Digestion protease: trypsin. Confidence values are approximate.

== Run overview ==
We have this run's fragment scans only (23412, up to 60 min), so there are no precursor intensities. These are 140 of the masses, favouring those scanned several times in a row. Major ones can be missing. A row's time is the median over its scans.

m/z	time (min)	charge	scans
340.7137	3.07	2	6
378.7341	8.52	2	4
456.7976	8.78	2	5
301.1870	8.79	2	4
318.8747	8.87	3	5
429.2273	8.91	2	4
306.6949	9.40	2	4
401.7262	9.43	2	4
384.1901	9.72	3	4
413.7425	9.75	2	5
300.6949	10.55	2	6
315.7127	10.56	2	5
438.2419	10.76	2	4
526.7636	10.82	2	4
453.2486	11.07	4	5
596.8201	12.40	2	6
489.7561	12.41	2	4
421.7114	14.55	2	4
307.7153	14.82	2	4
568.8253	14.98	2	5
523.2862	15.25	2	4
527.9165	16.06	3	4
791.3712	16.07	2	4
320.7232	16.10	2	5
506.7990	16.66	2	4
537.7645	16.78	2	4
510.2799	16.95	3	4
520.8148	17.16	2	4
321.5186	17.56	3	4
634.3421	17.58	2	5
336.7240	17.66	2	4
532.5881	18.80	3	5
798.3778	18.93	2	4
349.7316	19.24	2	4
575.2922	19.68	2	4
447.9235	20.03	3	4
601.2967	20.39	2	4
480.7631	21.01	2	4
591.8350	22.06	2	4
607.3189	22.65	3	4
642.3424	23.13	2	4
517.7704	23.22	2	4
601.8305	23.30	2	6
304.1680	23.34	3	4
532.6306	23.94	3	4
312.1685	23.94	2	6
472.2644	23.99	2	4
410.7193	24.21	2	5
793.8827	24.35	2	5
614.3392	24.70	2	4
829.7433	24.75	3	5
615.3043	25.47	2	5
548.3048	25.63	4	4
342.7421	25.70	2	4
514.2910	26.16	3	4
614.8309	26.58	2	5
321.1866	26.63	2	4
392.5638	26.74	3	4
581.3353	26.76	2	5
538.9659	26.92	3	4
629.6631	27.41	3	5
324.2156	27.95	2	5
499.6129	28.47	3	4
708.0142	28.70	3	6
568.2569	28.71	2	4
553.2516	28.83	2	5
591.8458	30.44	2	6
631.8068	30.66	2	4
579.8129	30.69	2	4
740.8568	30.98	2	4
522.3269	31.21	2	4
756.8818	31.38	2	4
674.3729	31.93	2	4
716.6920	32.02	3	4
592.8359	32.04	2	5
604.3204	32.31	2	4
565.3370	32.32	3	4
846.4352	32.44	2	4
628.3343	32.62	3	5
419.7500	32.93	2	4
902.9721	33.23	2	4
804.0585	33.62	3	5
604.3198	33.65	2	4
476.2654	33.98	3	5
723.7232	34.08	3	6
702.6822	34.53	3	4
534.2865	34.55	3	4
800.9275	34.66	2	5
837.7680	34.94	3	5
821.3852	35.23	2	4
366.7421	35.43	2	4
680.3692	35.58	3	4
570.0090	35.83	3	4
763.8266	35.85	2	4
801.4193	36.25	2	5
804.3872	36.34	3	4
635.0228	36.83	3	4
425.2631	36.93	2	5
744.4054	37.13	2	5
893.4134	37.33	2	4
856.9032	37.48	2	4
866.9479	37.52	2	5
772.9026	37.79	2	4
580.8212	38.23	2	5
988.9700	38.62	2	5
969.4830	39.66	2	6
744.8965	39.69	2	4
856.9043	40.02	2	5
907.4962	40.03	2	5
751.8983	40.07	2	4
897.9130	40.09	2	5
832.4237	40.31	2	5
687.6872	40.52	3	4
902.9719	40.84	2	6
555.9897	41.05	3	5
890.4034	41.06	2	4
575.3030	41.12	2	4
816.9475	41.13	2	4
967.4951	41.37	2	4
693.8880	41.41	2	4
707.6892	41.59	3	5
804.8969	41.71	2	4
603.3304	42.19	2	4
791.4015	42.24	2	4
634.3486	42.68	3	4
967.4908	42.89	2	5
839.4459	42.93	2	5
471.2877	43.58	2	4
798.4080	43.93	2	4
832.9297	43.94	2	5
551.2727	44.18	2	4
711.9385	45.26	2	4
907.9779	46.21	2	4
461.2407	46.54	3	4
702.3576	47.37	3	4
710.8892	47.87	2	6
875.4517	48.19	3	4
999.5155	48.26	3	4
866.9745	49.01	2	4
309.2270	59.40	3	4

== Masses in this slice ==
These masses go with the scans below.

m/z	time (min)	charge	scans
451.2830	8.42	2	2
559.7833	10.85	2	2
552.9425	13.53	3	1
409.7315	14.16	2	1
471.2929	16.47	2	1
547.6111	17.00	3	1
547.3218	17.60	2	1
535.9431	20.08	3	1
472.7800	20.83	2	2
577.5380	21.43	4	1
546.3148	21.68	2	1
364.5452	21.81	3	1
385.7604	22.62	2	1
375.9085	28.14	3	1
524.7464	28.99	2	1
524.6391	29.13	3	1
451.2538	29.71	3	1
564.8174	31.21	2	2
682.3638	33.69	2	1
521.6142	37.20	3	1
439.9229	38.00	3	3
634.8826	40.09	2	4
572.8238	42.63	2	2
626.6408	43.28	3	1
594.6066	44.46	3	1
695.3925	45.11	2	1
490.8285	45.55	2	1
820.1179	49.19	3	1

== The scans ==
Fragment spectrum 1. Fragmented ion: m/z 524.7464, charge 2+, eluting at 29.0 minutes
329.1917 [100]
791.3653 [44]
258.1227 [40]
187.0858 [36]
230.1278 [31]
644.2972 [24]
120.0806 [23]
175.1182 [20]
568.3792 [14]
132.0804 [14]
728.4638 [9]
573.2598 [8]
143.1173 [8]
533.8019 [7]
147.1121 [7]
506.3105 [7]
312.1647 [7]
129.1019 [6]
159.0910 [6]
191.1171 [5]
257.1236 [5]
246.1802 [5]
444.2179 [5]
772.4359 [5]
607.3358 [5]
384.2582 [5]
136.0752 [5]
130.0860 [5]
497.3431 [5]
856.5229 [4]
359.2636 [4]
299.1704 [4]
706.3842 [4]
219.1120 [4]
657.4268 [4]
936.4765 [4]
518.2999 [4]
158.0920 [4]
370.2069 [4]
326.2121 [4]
Candidate: AWFAEDPGR 0.99
Fragment matches:
mz,ion
175.1182,y1 +R
329.1917,y3 +PG
444.2179,y4 +D
573.2598,y5 +E
644.2972,y6 +A
791.3653,y7 +F
258.1227,b2 +AW
158.0920,y1-17
312.1647,y3-17
230.1278,a2
191.1171,internal-FA-28
219.1120,internal-FA
120.0806,imm. F
159.0910,imm. W

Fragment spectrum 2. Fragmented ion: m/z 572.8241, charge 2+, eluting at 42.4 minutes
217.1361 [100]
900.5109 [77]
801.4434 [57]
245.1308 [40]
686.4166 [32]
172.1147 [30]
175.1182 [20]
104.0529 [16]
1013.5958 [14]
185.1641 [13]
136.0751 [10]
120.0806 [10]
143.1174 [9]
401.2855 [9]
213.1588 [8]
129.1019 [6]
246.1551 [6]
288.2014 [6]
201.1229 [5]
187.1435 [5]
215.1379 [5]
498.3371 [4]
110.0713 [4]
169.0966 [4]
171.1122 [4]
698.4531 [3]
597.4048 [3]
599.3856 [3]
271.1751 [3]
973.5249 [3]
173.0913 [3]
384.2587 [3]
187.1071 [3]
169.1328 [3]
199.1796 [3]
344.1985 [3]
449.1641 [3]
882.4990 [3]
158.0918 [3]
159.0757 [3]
Candidate: MLVDDGILLR 0.99
Fragment matches:
mz,ion
175.1182,y1 +R
288.2014,y2 +L
401.2855,y3 +L
686.4166,y6 +DGI
801.4434,y7 +D
900.5109,y8 +V
1013.5958,y9 +L
245.1308,b2 +ML
344.1985,b3 +V
158.0918,y1-17
271.1751,y2-17
384.2587,y3-17
882.4990,y8-18
217.1361,a2
143.1174,internal-GI-28
171.1122,internal-GI
185.1641,internal-LV-28
213.1588,internal-LV
104.0529,imm. M

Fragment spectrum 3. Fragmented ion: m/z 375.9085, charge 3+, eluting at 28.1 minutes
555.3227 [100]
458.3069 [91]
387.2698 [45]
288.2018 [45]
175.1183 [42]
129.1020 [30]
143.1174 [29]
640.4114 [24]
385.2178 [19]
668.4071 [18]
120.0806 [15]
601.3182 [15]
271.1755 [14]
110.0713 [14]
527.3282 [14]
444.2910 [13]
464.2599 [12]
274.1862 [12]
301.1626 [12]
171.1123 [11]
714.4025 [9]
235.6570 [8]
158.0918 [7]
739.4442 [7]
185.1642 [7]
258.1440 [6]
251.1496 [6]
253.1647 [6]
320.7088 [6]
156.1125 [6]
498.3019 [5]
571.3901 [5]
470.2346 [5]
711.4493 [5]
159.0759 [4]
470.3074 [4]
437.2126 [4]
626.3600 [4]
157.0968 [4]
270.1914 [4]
Candidate: LRDIGIAVIR 0.99
Fragment matches:
mz,ion
175.1183,y1 +R
288.2018,y2 +I
387.2698,y3 +V
458.3069,y4 +A
571.3901,y5 +I
270.1914,b2 +LR
385.2178,b3 +D
498.3019,b4 +I
555.3227,b5 +G
668.4071,b6 +I
739.4442,b7 +A
158.0918,y1-17
271.1755,y2-17
253.1647,b2-17
470.3074,a4
527.3282,a5
640.4114,a6
711.4493,a7
143.1174,internal-IG-28
171.1123,internal-IG

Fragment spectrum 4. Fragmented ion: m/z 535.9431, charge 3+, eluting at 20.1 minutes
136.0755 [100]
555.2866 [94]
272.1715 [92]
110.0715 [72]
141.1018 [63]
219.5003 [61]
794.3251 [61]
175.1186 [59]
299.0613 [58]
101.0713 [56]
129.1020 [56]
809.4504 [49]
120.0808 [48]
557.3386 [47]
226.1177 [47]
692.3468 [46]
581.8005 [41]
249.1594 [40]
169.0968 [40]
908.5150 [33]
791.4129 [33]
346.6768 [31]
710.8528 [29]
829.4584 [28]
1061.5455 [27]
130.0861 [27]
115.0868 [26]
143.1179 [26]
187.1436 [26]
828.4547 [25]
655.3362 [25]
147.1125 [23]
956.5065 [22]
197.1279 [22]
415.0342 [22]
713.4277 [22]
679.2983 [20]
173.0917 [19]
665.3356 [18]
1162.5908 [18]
Candidate: APQFVGGGTVHGPQ(+0.98)PR 0.95
Fragment matches:
mz,ion
175.1186,y1 +R
272.1715,y2 +P
555.2866,y5 +GPQ(+0.98)
692.3468,y6 +H
346.6768,y6^2
791.4129,y7 +V
1162.5908,y12
581.8005,y12^2
655.3362,y13^2 +F
169.0968,b2 +AP
710.8528,y14-17^2
141.1018,a2
226.1177,internal-PQ
101.0713,imm. Q
110.0715,imm. H
120.0808,imm. F

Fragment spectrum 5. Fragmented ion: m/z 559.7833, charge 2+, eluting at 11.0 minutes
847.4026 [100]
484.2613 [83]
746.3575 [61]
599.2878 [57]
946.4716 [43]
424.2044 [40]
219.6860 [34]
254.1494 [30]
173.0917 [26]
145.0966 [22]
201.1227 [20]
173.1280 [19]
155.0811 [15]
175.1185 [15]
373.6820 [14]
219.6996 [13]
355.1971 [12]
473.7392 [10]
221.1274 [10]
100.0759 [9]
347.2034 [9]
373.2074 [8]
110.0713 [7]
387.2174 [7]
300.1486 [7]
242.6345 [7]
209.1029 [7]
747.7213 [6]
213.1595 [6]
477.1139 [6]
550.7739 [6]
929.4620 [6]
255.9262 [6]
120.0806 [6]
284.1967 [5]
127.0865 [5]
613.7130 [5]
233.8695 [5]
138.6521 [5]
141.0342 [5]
Candidate: ATVTFDHATR 0.99
Fragment matches:
mz,ion
175.1185,y1 +R
347.2034,y3 +AT
484.2613,y4 +H
599.2878,y5 +D
300.1486,y5^2
746.3575,y6 +F
373.6820,y6^2
847.4026,y7 +T
424.2044,y7^2
946.4716,y8 +V
473.7392,y8^2
173.0917,b2 +AT
373.2074,b4 +VT
155.0811,b2-18
254.1494,b3-18
355.1971,b4-18
145.0966,a2
550.7739,precursor-18^2
173.1280,internal-TV-28
201.1227,internal-TV
209.1029,internal-HA
110.0713,imm. H
120.0806,imm. F

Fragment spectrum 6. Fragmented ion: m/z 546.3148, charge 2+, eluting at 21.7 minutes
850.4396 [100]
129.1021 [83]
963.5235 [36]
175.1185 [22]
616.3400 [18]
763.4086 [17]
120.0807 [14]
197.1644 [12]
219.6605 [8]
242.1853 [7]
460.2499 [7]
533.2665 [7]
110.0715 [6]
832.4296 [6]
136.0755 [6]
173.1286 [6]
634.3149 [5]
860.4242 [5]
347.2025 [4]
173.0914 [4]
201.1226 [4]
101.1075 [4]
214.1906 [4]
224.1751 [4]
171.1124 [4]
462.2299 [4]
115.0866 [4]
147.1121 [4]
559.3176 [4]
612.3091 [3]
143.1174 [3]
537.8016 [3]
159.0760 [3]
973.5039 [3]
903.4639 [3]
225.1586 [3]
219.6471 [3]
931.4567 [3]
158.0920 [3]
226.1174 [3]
Candidate: KISFGVGVER 0.99
Fragment matches:
mz,ion
175.1185,y1 +R
460.2499,y4 +GVE
559.3176,y5 +V
616.3400,y6 +G
763.4086,y7 +F
850.4396,y8 +S
963.5235,y9 +I
242.1853,b2 +KI
158.0920,y1-17
832.4296,y8-18
224.1751,b2-18
225.1586,b2-17
101.1075,a1
214.1906,a2
537.8016,precursor-17^2
173.1286,internal-IS-28
201.1226,internal-IS
120.0807,imm. F

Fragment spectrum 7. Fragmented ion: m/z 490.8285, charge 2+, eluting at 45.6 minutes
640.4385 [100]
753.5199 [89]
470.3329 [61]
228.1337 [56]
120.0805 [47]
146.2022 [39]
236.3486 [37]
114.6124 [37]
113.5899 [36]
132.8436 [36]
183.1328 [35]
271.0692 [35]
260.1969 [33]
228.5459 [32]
Candidate: GGILGLPLIK 0.90
Fragment matches:
mz,ion
260.1969,y2 +IK
470.3329,y4 +PL
640.4385,y6 +GL
753.5199,y7 +L
228.1337,b3 +GGI

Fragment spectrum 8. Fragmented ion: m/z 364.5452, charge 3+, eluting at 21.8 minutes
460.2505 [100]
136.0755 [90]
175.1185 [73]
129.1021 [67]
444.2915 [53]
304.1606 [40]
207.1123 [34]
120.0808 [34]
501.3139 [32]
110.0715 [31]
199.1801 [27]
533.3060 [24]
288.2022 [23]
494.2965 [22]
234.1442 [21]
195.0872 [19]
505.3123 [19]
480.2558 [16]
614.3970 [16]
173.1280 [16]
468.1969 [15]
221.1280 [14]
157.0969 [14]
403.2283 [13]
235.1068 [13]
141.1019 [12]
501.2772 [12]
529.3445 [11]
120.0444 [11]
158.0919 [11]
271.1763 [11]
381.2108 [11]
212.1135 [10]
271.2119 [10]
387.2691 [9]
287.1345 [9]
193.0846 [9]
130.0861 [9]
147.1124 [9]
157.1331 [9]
Candidate: KISFGVGVER 0.99
Fragment matches:
mz,ion
175.1185,y1 +R
304.1606,y2 +E
403.2283,y3 +V
460.2505,y4 +G
533.3060,b5
158.0919,y1-17
287.1345,y2-17
505.3123,a5
120.0808,imm. F

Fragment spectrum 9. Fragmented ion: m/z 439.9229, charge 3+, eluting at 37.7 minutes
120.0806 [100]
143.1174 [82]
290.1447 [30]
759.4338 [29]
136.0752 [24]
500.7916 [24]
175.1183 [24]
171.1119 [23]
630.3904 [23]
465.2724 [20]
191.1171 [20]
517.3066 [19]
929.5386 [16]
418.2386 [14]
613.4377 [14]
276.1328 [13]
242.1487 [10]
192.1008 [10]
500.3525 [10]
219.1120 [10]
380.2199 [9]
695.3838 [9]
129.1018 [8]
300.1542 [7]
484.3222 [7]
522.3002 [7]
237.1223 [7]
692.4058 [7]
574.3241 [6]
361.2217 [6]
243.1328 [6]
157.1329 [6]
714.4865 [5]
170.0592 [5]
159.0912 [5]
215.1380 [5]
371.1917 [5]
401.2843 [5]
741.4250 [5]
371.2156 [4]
Candidate: GLFAGIEIVKDR 0.99
Fragment matches:
mz,ion
175.1183,y1 +R
290.1447,y2 +D
418.2386,y3 +K
517.3066,y4 +V
630.3904,y5 +I
759.4338,y6 +E
380.2199,y6^2
929.5386,y8 +GI
465.2724,y8^2
500.7916,y9^2 +A
574.3241,y10^2 +F
171.1119,b2 +GL
741.4250,y6-18
371.2156,y6-18^2
143.1174,a2
191.1171,internal-FA-28
215.1380,internal-IE-28
219.1120,internal-FA
242.1487,internal-AGI
243.1328,internal-IE
276.1328,internal-FAG
300.1542,internal-GIE
371.1917,internal-AGIE
120.0806,imm. F

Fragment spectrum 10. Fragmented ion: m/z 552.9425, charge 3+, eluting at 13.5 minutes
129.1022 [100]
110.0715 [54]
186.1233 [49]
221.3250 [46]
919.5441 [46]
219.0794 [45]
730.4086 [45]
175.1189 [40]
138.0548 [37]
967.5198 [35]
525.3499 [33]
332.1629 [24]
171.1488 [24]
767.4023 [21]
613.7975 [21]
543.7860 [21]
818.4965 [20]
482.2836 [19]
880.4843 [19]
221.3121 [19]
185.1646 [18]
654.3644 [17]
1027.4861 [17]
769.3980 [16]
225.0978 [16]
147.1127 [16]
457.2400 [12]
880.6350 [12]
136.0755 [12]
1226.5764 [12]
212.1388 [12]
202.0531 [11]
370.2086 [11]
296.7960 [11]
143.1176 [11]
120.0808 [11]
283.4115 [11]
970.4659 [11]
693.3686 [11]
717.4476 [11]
Candidate: AM(+15.99)LVAGAGSNDTAHAVR 0.99
Fragment matches:
mz,ion
175.1189,y1 +R
482.2836,y4 +HAV
654.3644,y6 +TA
769.3980,y7 +D
970.4659,y9 +SN
1027.4861,y10 +G
1226.5764,y13 +AGA
613.7975,y13^2
219.0794,b2 +AM(+15.99)
332.1629,b3 +L
110.0715,imm. H

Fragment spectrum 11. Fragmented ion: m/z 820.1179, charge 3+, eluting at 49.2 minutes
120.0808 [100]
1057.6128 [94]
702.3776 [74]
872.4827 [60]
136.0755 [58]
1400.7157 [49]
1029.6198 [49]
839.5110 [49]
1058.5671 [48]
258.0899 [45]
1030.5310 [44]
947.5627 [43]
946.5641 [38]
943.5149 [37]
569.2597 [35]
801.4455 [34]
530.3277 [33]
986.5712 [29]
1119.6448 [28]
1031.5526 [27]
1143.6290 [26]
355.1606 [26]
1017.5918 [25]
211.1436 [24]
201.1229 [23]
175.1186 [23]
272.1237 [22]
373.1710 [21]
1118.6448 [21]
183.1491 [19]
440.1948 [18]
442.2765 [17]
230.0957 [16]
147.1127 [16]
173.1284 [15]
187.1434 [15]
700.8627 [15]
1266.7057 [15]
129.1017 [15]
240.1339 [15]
Candidate: RVALLTAGGFAPC(+57.02)LSAAVGDLIER picked at isotope +1 0.90
Fragment matches:
mz,ion
175.1186,y1 +R
530.3277,y4 +LIE
702.3776,y6 +GD
801.4455,y7 +V
872.4827,y8 +A
943.5149,y9 +A
1143.6290,y11 +LS
1400.7157,y13 +PC(+57.02)
700.8627,y13^2
839.5110,b9
986.5712,b10 +F
1057.6128,b11 +A
120.0808,b2-17^2
1029.6198,a11
173.1284,internal-LS-28
201.1229,internal-LS
230.0957,internal-PC(+57.02)-28
258.0899,internal-PC(+57.02)
272.1237,internal-VGD

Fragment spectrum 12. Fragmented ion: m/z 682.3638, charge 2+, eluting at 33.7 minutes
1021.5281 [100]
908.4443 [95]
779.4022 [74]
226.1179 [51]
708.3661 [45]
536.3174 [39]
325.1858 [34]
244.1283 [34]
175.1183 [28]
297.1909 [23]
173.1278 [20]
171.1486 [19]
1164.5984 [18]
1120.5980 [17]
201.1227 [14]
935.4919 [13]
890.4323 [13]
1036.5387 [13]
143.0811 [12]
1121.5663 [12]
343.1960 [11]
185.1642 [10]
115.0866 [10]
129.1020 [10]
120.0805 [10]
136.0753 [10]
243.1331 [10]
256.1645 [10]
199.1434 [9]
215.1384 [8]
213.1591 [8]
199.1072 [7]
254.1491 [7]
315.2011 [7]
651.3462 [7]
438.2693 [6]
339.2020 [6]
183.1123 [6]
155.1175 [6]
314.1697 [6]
Candidate: AATVLEAGDYVVR 0.99
Fragment matches:
mz,ion
175.1183,y1 +R
536.3174,y4 +YVV
651.3462,y5 +D
708.3661,y6 +G
779.4022,y7 +A
908.4443,y8 +E
1021.5281,y9 +L
1120.5980,y10 +V
143.0811,b2 +AA
244.1283,b3 +T
343.1960,b4 +V
890.4323,y8-18
226.1179,b3-18
325.1858,b4-18
438.2693,b5-18
115.0866,a2
315.2011,a4
171.1486,internal-VV-28
173.1278,internal-TV-28
183.1123,internal-TV-18
185.1642,internal-VL-28
199.1434,internal-VV
201.1227,internal-TV
213.1591,internal-VL
215.1384,internal-LE-28
243.1331,internal-LE
314.1697,internal-LEA
136.0753,imm. Y

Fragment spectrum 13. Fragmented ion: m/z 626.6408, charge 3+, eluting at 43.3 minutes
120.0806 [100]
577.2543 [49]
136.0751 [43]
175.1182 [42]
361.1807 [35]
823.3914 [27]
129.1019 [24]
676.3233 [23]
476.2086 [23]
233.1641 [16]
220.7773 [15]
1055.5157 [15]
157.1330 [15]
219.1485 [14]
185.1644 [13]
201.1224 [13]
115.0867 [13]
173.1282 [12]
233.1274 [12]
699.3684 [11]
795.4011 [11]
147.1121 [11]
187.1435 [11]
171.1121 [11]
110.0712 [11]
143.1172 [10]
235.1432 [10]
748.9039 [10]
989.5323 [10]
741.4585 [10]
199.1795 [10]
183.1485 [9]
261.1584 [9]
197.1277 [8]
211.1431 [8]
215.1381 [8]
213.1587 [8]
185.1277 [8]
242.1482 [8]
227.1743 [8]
Candidate: FDKGFISPYFVTDADR 0.90
Fragment matches:
mz,ion
175.1182,y1 +R
361.1807,y3 +AD
476.2086,y4 +D
577.2543,y5 +T
676.3233,y6 +V
823.3914,y7 +F
795.4011,b7
1055.5157,b9 +PY
173.1282,internal-IS-28
201.1224,internal-IS
233.1641,internal-FI-28
261.1584,internal-FI
120.0806,imm. F
136.0751,imm. Y

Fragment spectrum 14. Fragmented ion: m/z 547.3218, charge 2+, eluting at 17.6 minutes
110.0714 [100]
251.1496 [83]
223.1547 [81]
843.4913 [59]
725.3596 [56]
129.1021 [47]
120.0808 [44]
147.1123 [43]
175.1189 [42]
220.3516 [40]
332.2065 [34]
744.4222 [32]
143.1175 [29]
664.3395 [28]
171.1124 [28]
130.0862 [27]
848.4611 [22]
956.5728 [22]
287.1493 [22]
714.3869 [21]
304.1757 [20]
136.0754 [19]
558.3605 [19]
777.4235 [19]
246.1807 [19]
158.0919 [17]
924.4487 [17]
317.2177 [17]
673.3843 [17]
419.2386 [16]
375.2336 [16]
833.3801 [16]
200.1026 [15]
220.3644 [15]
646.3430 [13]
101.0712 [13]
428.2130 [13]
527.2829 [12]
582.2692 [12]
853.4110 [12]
Candidate: HLVAN(+0.98)GALAVK 0.99
Fragment matches:
mz,ion
147.1123,y1 +K
246.1807,y2 +V
317.2177,y3 +A
558.3605,y6 +GAL
673.3843,y7 +N(+0.98)
744.4222,y8 +A
843.4913,y9 +V
956.5728,y10 +L
251.1496,b2 +HL
664.3395,b7
777.4235,b8 +L
848.4611,b9 +A
129.1021,y1-18
130.0862,y1-17
332.2065,b3-18
223.1547,a2
143.1175,internal-VA-28
171.1124,internal-VA
110.0714,imm. H

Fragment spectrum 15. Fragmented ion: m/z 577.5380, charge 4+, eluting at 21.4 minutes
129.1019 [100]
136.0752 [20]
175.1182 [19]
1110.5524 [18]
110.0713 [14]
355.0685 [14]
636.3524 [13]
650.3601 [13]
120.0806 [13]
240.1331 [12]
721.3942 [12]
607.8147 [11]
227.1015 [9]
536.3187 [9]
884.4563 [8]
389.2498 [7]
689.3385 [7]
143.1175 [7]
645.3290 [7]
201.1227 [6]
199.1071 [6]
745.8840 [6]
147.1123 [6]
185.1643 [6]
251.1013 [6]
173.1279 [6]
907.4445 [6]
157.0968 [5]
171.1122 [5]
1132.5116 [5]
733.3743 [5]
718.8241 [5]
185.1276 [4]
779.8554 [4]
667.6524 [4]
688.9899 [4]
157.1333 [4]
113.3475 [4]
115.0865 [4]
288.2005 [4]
Candidate: LKDAM(+15.99)EHPEKPEYANFTIR picked at isotope +2 0.65 / LKDAMEHP(+15.99)EKPEYANFTIR picked at isotope +2 0.20
These differ only in where the modification sits.
Fragment matches, assuming the first:
mz,ion
175.1182,y1 +R
288.2005,y2 +I
389.2498,y3 +T
536.3187,y4 +F
650.3601,y5 +N
721.3942,y6 +A
884.4563,y7 +Y
1110.5524,y9 +PE
110.0713,imm. H
120.0806,imm. F
136.0752,imm. Y

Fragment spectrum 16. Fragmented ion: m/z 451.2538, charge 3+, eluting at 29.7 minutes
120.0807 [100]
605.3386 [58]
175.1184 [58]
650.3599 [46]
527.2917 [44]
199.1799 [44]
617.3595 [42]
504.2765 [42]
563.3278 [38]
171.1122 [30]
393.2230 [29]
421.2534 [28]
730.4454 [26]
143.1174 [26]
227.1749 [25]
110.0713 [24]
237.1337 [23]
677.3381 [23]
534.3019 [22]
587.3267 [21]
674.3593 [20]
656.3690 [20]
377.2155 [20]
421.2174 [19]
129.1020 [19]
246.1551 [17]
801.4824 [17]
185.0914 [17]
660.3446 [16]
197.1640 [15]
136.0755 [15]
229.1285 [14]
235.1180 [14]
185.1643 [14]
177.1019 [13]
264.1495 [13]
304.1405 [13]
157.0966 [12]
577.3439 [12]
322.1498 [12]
Candidate: SPHVLAPSLGFAR 0.99
Fragment matches:
mz,ion
175.1184,y1 +R
246.1551,y2 +A
393.2230,y3 +F
563.3278,y5 +LG
650.3599,y6 +S
185.0914,b2 +SP
322.1498,b3 +H
421.2174,b4 +V
534.3019,b5 +L
605.3386,b6 +A
229.1285,y2-17
304.1405,b3-18
587.3267,b6-18
157.0966,a2
577.3439,a6
143.1174,internal-LG-28
171.1122,internal-LG
235.1180,internal-PH
237.1337,internal-HV
421.2534,internal-HVLA
110.0713,imm. H
120.0807,imm. F

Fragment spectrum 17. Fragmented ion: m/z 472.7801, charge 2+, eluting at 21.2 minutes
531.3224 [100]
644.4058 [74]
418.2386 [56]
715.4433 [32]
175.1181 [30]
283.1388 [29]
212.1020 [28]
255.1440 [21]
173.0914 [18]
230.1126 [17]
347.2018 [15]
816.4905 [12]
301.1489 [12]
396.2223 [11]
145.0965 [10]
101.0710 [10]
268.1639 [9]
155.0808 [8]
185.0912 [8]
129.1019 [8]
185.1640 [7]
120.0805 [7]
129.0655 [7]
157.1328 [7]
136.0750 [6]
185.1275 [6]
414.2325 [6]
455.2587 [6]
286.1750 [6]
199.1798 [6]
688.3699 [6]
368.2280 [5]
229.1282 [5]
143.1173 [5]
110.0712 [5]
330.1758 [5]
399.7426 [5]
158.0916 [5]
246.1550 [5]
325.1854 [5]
Candidate: GATALLATAR 0.99
Fragment matches:
mz,ion
175.1181,y1 +R
246.1550,y2 +A
347.2018,y3 +T
418.2386,y4 +A
531.3224,y5 +L
644.4058,y6 +L
715.4433,y7 +A
816.4905,y8 +T
129.0655,b2 +GA
230.1126,b3 +T
301.1489,b4 +A
414.2325,b5 +L
158.0916,y1-17
229.1282,y2-17
330.1758,y3-17
399.7426,y8-18^2
212.1020,b3-18
283.1388,b4-18
396.2223,b5-18
101.0710,a2
145.0965,internal-AT-28
155.0808,internal-AT-18
157.1328,internal-AL-28
173.0914,internal-AT
185.1275,internal-AL
268.1639,internal-TAL-18
286.1750,internal-TAL

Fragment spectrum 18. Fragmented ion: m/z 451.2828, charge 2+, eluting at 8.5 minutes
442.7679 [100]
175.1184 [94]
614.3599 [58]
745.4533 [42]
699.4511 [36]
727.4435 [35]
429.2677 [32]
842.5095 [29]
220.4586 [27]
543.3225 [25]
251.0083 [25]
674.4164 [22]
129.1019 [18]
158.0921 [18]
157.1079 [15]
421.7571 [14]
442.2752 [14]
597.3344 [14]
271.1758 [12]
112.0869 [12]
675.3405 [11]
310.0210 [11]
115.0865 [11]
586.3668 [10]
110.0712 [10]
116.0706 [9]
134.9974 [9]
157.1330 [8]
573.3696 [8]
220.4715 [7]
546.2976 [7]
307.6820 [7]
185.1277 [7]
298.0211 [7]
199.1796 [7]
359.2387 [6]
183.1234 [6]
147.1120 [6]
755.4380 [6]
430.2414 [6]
Candidate: RATTLALR 0.98
Fragment matches:
mz,ion
175.1184,y1 +R
359.2387,y3 +AL
573.3696,y5 +TL
674.4164,y6 +T
745.4533,y7 +A
430.2414,b4
543.3225,b5 +L
614.3599,b6 +A
307.6820,b6^2
727.4435,b7 +L
157.1079,y1-18
158.0921,y1-17
271.1758,y2-17
597.3344,b6-17
586.3668,a6
699.4511,a7
442.2752,precursor-18^2
442.7679,precursor-17^2
157.1330,internal-LA-28
185.1277,internal-LA
112.0869,imm. R-17

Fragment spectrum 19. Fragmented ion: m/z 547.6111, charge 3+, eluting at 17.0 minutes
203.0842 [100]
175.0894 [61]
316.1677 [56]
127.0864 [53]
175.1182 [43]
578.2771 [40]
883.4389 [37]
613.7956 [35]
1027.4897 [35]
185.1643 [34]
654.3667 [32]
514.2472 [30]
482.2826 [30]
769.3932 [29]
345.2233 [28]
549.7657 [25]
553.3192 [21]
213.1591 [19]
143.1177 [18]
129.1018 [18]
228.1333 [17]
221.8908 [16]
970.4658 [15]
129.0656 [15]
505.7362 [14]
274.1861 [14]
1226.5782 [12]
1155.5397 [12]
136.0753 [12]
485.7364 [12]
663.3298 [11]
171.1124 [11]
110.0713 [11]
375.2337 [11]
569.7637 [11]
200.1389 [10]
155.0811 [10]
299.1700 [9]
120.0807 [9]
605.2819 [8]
Against scan 10, this peptide measures about 15.99 Da lighter. Shared peaks include scan 10's y1, y4, y6, y7, y9, y10, y13 and y13^2. Shifted by that mass: that scan's b2 to 203.0842, b3 to 316.1677.
Candidate: AMLVAGAGSNDTAHAVR 0.99
Fragment matches:
mz,ion
175.1182,y1 +R
274.1861,y2 +V
345.2233,y3 +A
482.2826,y4 +H
553.3192,y5 +A
654.3667,y6 +T
769.3932,y7 +D
883.4389,y8 +N
970.4658,y9 +S
485.7364,y9^2
1027.4897,y10 +G
514.2472,y10^2
549.7657,y11^2 +A
1155.5397,y12 +G
578.2771,y12^2
1226.5782,y13 +A
613.7956,y13^2
663.3298,y14^2 +V
203.0842,b2 +AM
316.1677,b3 +L
505.7362,y10-17^2
569.7637,y12-17^2
605.2819,y13-17^2
175.0894,a2
129.0656,internal-AG
143.1177,internal-VA-28
171.1124,internal-VA
185.1643,internal-LV-28
213.1591,internal-LV
228.1333,internal-VAG
299.1700,internal-VAGA
110.0713,imm. H

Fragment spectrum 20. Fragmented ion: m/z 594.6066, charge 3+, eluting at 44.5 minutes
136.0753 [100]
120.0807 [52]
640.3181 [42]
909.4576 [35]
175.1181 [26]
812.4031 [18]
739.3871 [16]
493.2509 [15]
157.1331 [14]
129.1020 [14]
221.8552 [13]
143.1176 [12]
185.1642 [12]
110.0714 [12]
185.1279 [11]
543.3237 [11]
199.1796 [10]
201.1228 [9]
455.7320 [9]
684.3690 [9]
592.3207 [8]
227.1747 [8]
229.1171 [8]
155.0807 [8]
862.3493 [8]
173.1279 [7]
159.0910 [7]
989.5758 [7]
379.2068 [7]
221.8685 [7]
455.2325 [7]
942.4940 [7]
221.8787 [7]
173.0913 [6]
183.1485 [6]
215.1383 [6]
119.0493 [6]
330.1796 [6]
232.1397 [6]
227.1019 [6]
Candidate: unassigned

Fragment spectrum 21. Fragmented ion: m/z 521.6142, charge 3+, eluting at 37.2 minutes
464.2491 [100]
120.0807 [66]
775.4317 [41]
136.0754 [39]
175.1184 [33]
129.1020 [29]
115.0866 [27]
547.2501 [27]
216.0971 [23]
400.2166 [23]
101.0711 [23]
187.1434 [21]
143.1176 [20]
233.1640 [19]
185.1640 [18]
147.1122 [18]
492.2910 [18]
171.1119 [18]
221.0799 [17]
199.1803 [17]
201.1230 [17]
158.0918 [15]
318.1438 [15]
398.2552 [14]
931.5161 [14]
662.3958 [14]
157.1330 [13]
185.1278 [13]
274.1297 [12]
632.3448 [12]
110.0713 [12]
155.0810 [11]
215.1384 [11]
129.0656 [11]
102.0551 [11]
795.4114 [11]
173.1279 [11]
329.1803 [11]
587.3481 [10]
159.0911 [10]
Candidate: TNLAM(+15.99)LQPTIPGYK 0.99
Fragment matches:
mz,ion
147.1122,y1 +K
464.2491,y4 +PGY
775.4317,y7 +PTI
216.0971,b2 +TN
329.1803,b3 +L
400.2166,b4 +A
547.2501,b5 +M(+15.99)
129.1020,y1-18
318.1438,internal-PGY
101.0711,imm. Q
136.0754,imm. Y

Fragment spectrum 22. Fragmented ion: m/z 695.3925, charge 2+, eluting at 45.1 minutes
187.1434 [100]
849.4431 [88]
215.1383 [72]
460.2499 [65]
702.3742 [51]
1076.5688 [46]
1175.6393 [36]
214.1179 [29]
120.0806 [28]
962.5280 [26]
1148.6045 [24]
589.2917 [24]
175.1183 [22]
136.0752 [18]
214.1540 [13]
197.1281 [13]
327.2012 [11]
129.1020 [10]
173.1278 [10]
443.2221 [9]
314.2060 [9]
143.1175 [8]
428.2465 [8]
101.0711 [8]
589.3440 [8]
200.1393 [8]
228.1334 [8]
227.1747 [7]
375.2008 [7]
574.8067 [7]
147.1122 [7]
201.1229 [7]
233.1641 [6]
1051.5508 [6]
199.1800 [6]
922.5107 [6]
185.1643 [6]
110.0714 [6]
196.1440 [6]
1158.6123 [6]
Candidate: TIVNLFLEPSTR 0.99
Fragment matches:
mz,ion
175.1183,y1 +R
460.2499,y4 +PST
589.2917,y5 +E
702.3742,y6 +L
849.4431,y7 +F
962.5280,y8 +L
1076.5688,y9 +N
1175.6393,y10 +V
215.1383,b2 +TI
314.2060,b3 +V
428.2465,b4 +N
443.2221,y4-17
1158.6123,y10-17
197.1281,b2-18
187.1434,a2
200.1393,internal-NL-28
214.1179,internal-VN
228.1334,internal-NL
327.2012,internal-IVN
375.2008,internal-NLF
120.0806,imm. F

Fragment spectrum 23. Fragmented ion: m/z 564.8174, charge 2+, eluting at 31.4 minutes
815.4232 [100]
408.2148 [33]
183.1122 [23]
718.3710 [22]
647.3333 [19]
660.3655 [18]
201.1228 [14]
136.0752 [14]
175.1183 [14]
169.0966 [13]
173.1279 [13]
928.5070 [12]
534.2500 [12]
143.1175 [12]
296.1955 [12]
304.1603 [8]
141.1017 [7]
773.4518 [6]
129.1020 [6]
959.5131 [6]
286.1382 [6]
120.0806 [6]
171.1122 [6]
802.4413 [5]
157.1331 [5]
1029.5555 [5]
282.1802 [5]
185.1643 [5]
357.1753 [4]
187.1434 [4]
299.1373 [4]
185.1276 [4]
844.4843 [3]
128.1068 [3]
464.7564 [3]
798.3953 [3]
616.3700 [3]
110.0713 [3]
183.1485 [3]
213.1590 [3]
Candidate: VTLPALTEER 0.99
Fragment matches:
mz,ion
175.1183,y1 +R
304.1603,y2 +E
534.2500,y4 +TE
647.3333,y5 +L
718.3710,y6 +A
815.4232,y7 +P
408.2148,y7^2
928.5070,y8 +L
464.7564,y8^2
1029.5555,y9 +T
201.1228,b2 +VT
798.3953,y7-17
183.1122,b2-18
296.1955,b3-18
173.1279,a2
141.1017,internal-PA-28
157.1331,internal-AL-28
169.0966,internal-PA
185.1276,internal-AL
282.1802,internal-LPA

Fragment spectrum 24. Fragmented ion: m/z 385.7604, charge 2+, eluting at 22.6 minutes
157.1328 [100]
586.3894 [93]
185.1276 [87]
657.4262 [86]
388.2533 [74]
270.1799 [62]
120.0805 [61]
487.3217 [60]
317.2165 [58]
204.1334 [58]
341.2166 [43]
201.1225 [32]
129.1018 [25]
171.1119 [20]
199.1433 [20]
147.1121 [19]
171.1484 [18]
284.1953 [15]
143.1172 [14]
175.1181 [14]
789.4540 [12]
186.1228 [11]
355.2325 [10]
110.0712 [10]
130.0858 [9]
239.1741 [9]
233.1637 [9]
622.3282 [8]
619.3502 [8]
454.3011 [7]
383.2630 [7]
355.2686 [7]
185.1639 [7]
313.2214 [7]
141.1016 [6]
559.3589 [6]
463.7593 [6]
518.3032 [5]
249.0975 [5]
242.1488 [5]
Candidate: IAVVALGK 0.98
Fragment matches:
mz,ion
147.1121,y1 +K
204.1334,y2 +G
317.2165,y3 +L
388.2533,y4 +A
487.3217,y5 +V
586.3894,y6 +V
657.4262,y7 +A
185.1276,b2 +IA
284.1953,b3 +V
383.2630,b4 +V
454.3011,b5 +A
129.1018,y1-18
130.0858,y1-17
186.1228,y2-18
157.1328,a2
355.2686,a4
143.1172,internal-AV-28
171.1119,internal-AV
171.1484,internal-VV-28
199.1433,internal-VV
242.1488,internal-ALG
270.1799,internal-AVV
341.2166,internal-AVVA

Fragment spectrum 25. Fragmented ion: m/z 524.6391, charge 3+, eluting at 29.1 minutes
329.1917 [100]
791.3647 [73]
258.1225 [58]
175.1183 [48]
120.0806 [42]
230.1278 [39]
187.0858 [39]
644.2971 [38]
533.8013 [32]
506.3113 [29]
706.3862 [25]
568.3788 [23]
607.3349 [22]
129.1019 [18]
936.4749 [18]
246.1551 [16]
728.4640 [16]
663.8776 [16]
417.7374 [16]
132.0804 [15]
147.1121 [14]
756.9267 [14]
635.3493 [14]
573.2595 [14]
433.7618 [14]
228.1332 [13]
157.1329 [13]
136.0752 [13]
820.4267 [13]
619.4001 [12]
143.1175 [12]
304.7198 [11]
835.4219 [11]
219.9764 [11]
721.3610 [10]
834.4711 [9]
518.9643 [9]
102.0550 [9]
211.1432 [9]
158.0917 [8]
Candidate: RRPIITEAEFLAR 0.99
Fragment matches:
mz,ion
175.1183,y1 +R
246.1551,y2 +A
506.3113,y4 +FL
635.3493,y5 +E
706.3862,y6 +A
835.4219,y7 +E
936.4749,y8 +T
433.7618,b7^2
533.8013,b9^2 +AE
607.3349,b10^2 +F
663.8776,b11^2 +L
158.0917,y1-17
619.4001,b5-17
518.9643,precursor-17^3
102.0550,imm. E
120.0806,imm. F
Likely interfering peptide: AWFAEDPGR/2 at m/z 524.75, with b2 258.1225, y3 329.1917, y5 573.2595, y6 644.2971, y7 791.3647

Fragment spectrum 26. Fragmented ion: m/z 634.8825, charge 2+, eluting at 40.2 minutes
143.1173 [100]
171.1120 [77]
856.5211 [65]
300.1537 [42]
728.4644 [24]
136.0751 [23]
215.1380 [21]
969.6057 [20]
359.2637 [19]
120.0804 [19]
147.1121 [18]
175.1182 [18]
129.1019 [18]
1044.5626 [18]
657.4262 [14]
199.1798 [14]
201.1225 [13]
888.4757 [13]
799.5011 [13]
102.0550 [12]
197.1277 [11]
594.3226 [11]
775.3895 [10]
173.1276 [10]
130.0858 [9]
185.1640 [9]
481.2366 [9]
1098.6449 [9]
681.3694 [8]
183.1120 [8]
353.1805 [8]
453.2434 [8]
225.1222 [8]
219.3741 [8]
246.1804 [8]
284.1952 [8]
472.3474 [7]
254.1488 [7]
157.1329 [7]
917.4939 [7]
Candidate: GIQ(+0.98)LGAANALLVK 0.99
Fragment matches:
mz,ion
147.1121,y1 +K
246.1804,y2 +V
359.2637,y3 +L
472.3474,y4 +L
657.4262,y6 +NA
728.4644,y7 +A
799.5011,y8 +A
856.5211,y9 +G
969.6057,y10 +L
1098.6449,y11 +Q(+0.98)
171.1120,b2 +GI
300.1537,b3 +Q(+0.98)
129.1019,y1-18
130.0858,y1-17
594.3226,b7-18
143.1173,a2

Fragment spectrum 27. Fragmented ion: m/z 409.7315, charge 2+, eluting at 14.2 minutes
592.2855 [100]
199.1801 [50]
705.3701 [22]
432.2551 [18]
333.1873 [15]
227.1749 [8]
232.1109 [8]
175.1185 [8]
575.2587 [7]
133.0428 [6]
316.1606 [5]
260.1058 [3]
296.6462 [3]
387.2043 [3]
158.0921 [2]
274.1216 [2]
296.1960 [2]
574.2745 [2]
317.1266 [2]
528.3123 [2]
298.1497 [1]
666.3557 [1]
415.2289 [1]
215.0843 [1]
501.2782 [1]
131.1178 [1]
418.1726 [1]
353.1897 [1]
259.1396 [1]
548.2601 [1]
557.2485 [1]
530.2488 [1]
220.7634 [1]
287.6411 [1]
Candidate: IIC(+57.02)VGTR 0.99
Fragment matches:
mz,ion
175.1185,y1 +R
333.1873,y3 +GT
432.2551,y4 +V
592.2855,y5 +C(+57.02)
296.6462,y5^2
705.3701,y6 +I
353.1897,y6^2
227.1749,b2 +II
387.2043,b3 +C(+57.02)
158.0921,y1-17
259.1396,y2-17
316.1606,y3-17
415.2289,y4-17
574.2745,y5-18
575.2587,y5-17
287.6411,y5-18^2
199.1801,a2
232.1109,internal-C(+57.02)V-28
260.1058,internal-C(+57.02)V
274.1216,internal-IC(+57.02)
317.1266,internal-C(+57.02)VG
418.1726,internal-C(+57.02)VGT
133.0428,imm. C(cam)

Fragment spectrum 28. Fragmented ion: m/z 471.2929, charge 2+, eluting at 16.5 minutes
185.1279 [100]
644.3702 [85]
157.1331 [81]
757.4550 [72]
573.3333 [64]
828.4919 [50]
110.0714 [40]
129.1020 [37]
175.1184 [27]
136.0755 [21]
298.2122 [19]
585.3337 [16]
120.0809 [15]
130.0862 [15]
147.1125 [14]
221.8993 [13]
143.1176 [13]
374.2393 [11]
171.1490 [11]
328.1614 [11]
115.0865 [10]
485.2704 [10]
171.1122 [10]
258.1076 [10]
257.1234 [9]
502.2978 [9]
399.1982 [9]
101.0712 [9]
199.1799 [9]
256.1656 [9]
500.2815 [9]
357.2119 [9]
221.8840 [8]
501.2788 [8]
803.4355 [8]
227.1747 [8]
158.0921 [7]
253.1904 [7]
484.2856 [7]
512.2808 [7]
Candidate: IALAAQQVK 0.99
Fragment matches:
mz,ion
147.1125,y1 +K
374.2393,y3 +QV
502.2978,y4 +Q
573.3333,y5 +A
644.3702,y6 +A
757.4550,y7 +L
828.4919,y8 +A
185.1279,b2 +IA
298.2122,b3 +L
129.1020,y1-18
130.0862,y1-17
357.2119,y3-17
484.2856,y4-18
485.2704,y4-17
157.1331,a2
256.1656,internal-ALA
257.1234,internal-QQ
328.1614,internal-AQQ
399.1982,internal-AAQQ
101.0712,imm. Q

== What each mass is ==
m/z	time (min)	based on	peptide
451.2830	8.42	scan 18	RATTLALR
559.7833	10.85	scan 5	ATVTFDHATR
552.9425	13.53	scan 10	AM(+15.99)LVAGAGSNDTAHAVR
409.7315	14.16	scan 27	IIC(+57.02)VGTR
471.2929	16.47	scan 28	IALAAQQVK
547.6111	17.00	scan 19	AMLVAGAGSNDTAHAVR
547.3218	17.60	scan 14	HLVAN(+0.98)GALAVK
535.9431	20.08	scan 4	APQFVGGGTVHGPQ(+0.98)PR
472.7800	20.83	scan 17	GATALLATAR
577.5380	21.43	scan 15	LKDAM(+15.99)EHPEKPEYANFTIR picked at isotope +2 (site uncertain)
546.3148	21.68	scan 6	KISFGVGVER
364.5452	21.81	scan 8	KISFGVGVER
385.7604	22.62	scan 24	IAVVALGK
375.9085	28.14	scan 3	LRDIGIAVIR
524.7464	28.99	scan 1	AWFAEDPGR
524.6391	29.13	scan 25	RRPIITEAEFLAR
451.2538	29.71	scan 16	SPHVLAPSLGFAR
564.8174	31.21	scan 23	VTLPALTEER
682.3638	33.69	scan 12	AATVLEAGDYVVR
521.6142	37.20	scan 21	TNLAM(+15.99)LQPTIPGYK
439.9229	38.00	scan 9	GLFAGIEIVKDR
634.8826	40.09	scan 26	GIQ(+0.98)LGAANALLVK
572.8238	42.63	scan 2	MLVDDGILLR
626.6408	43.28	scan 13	FDKGFISPYFVTDADR
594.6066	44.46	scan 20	unlabelled
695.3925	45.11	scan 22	TIVNLFLEPSTR
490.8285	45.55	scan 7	GGILGLPLIK
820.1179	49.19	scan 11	RVALLTAGGFAPC(+57.02)LSAAVGDLIER picked at isotope +1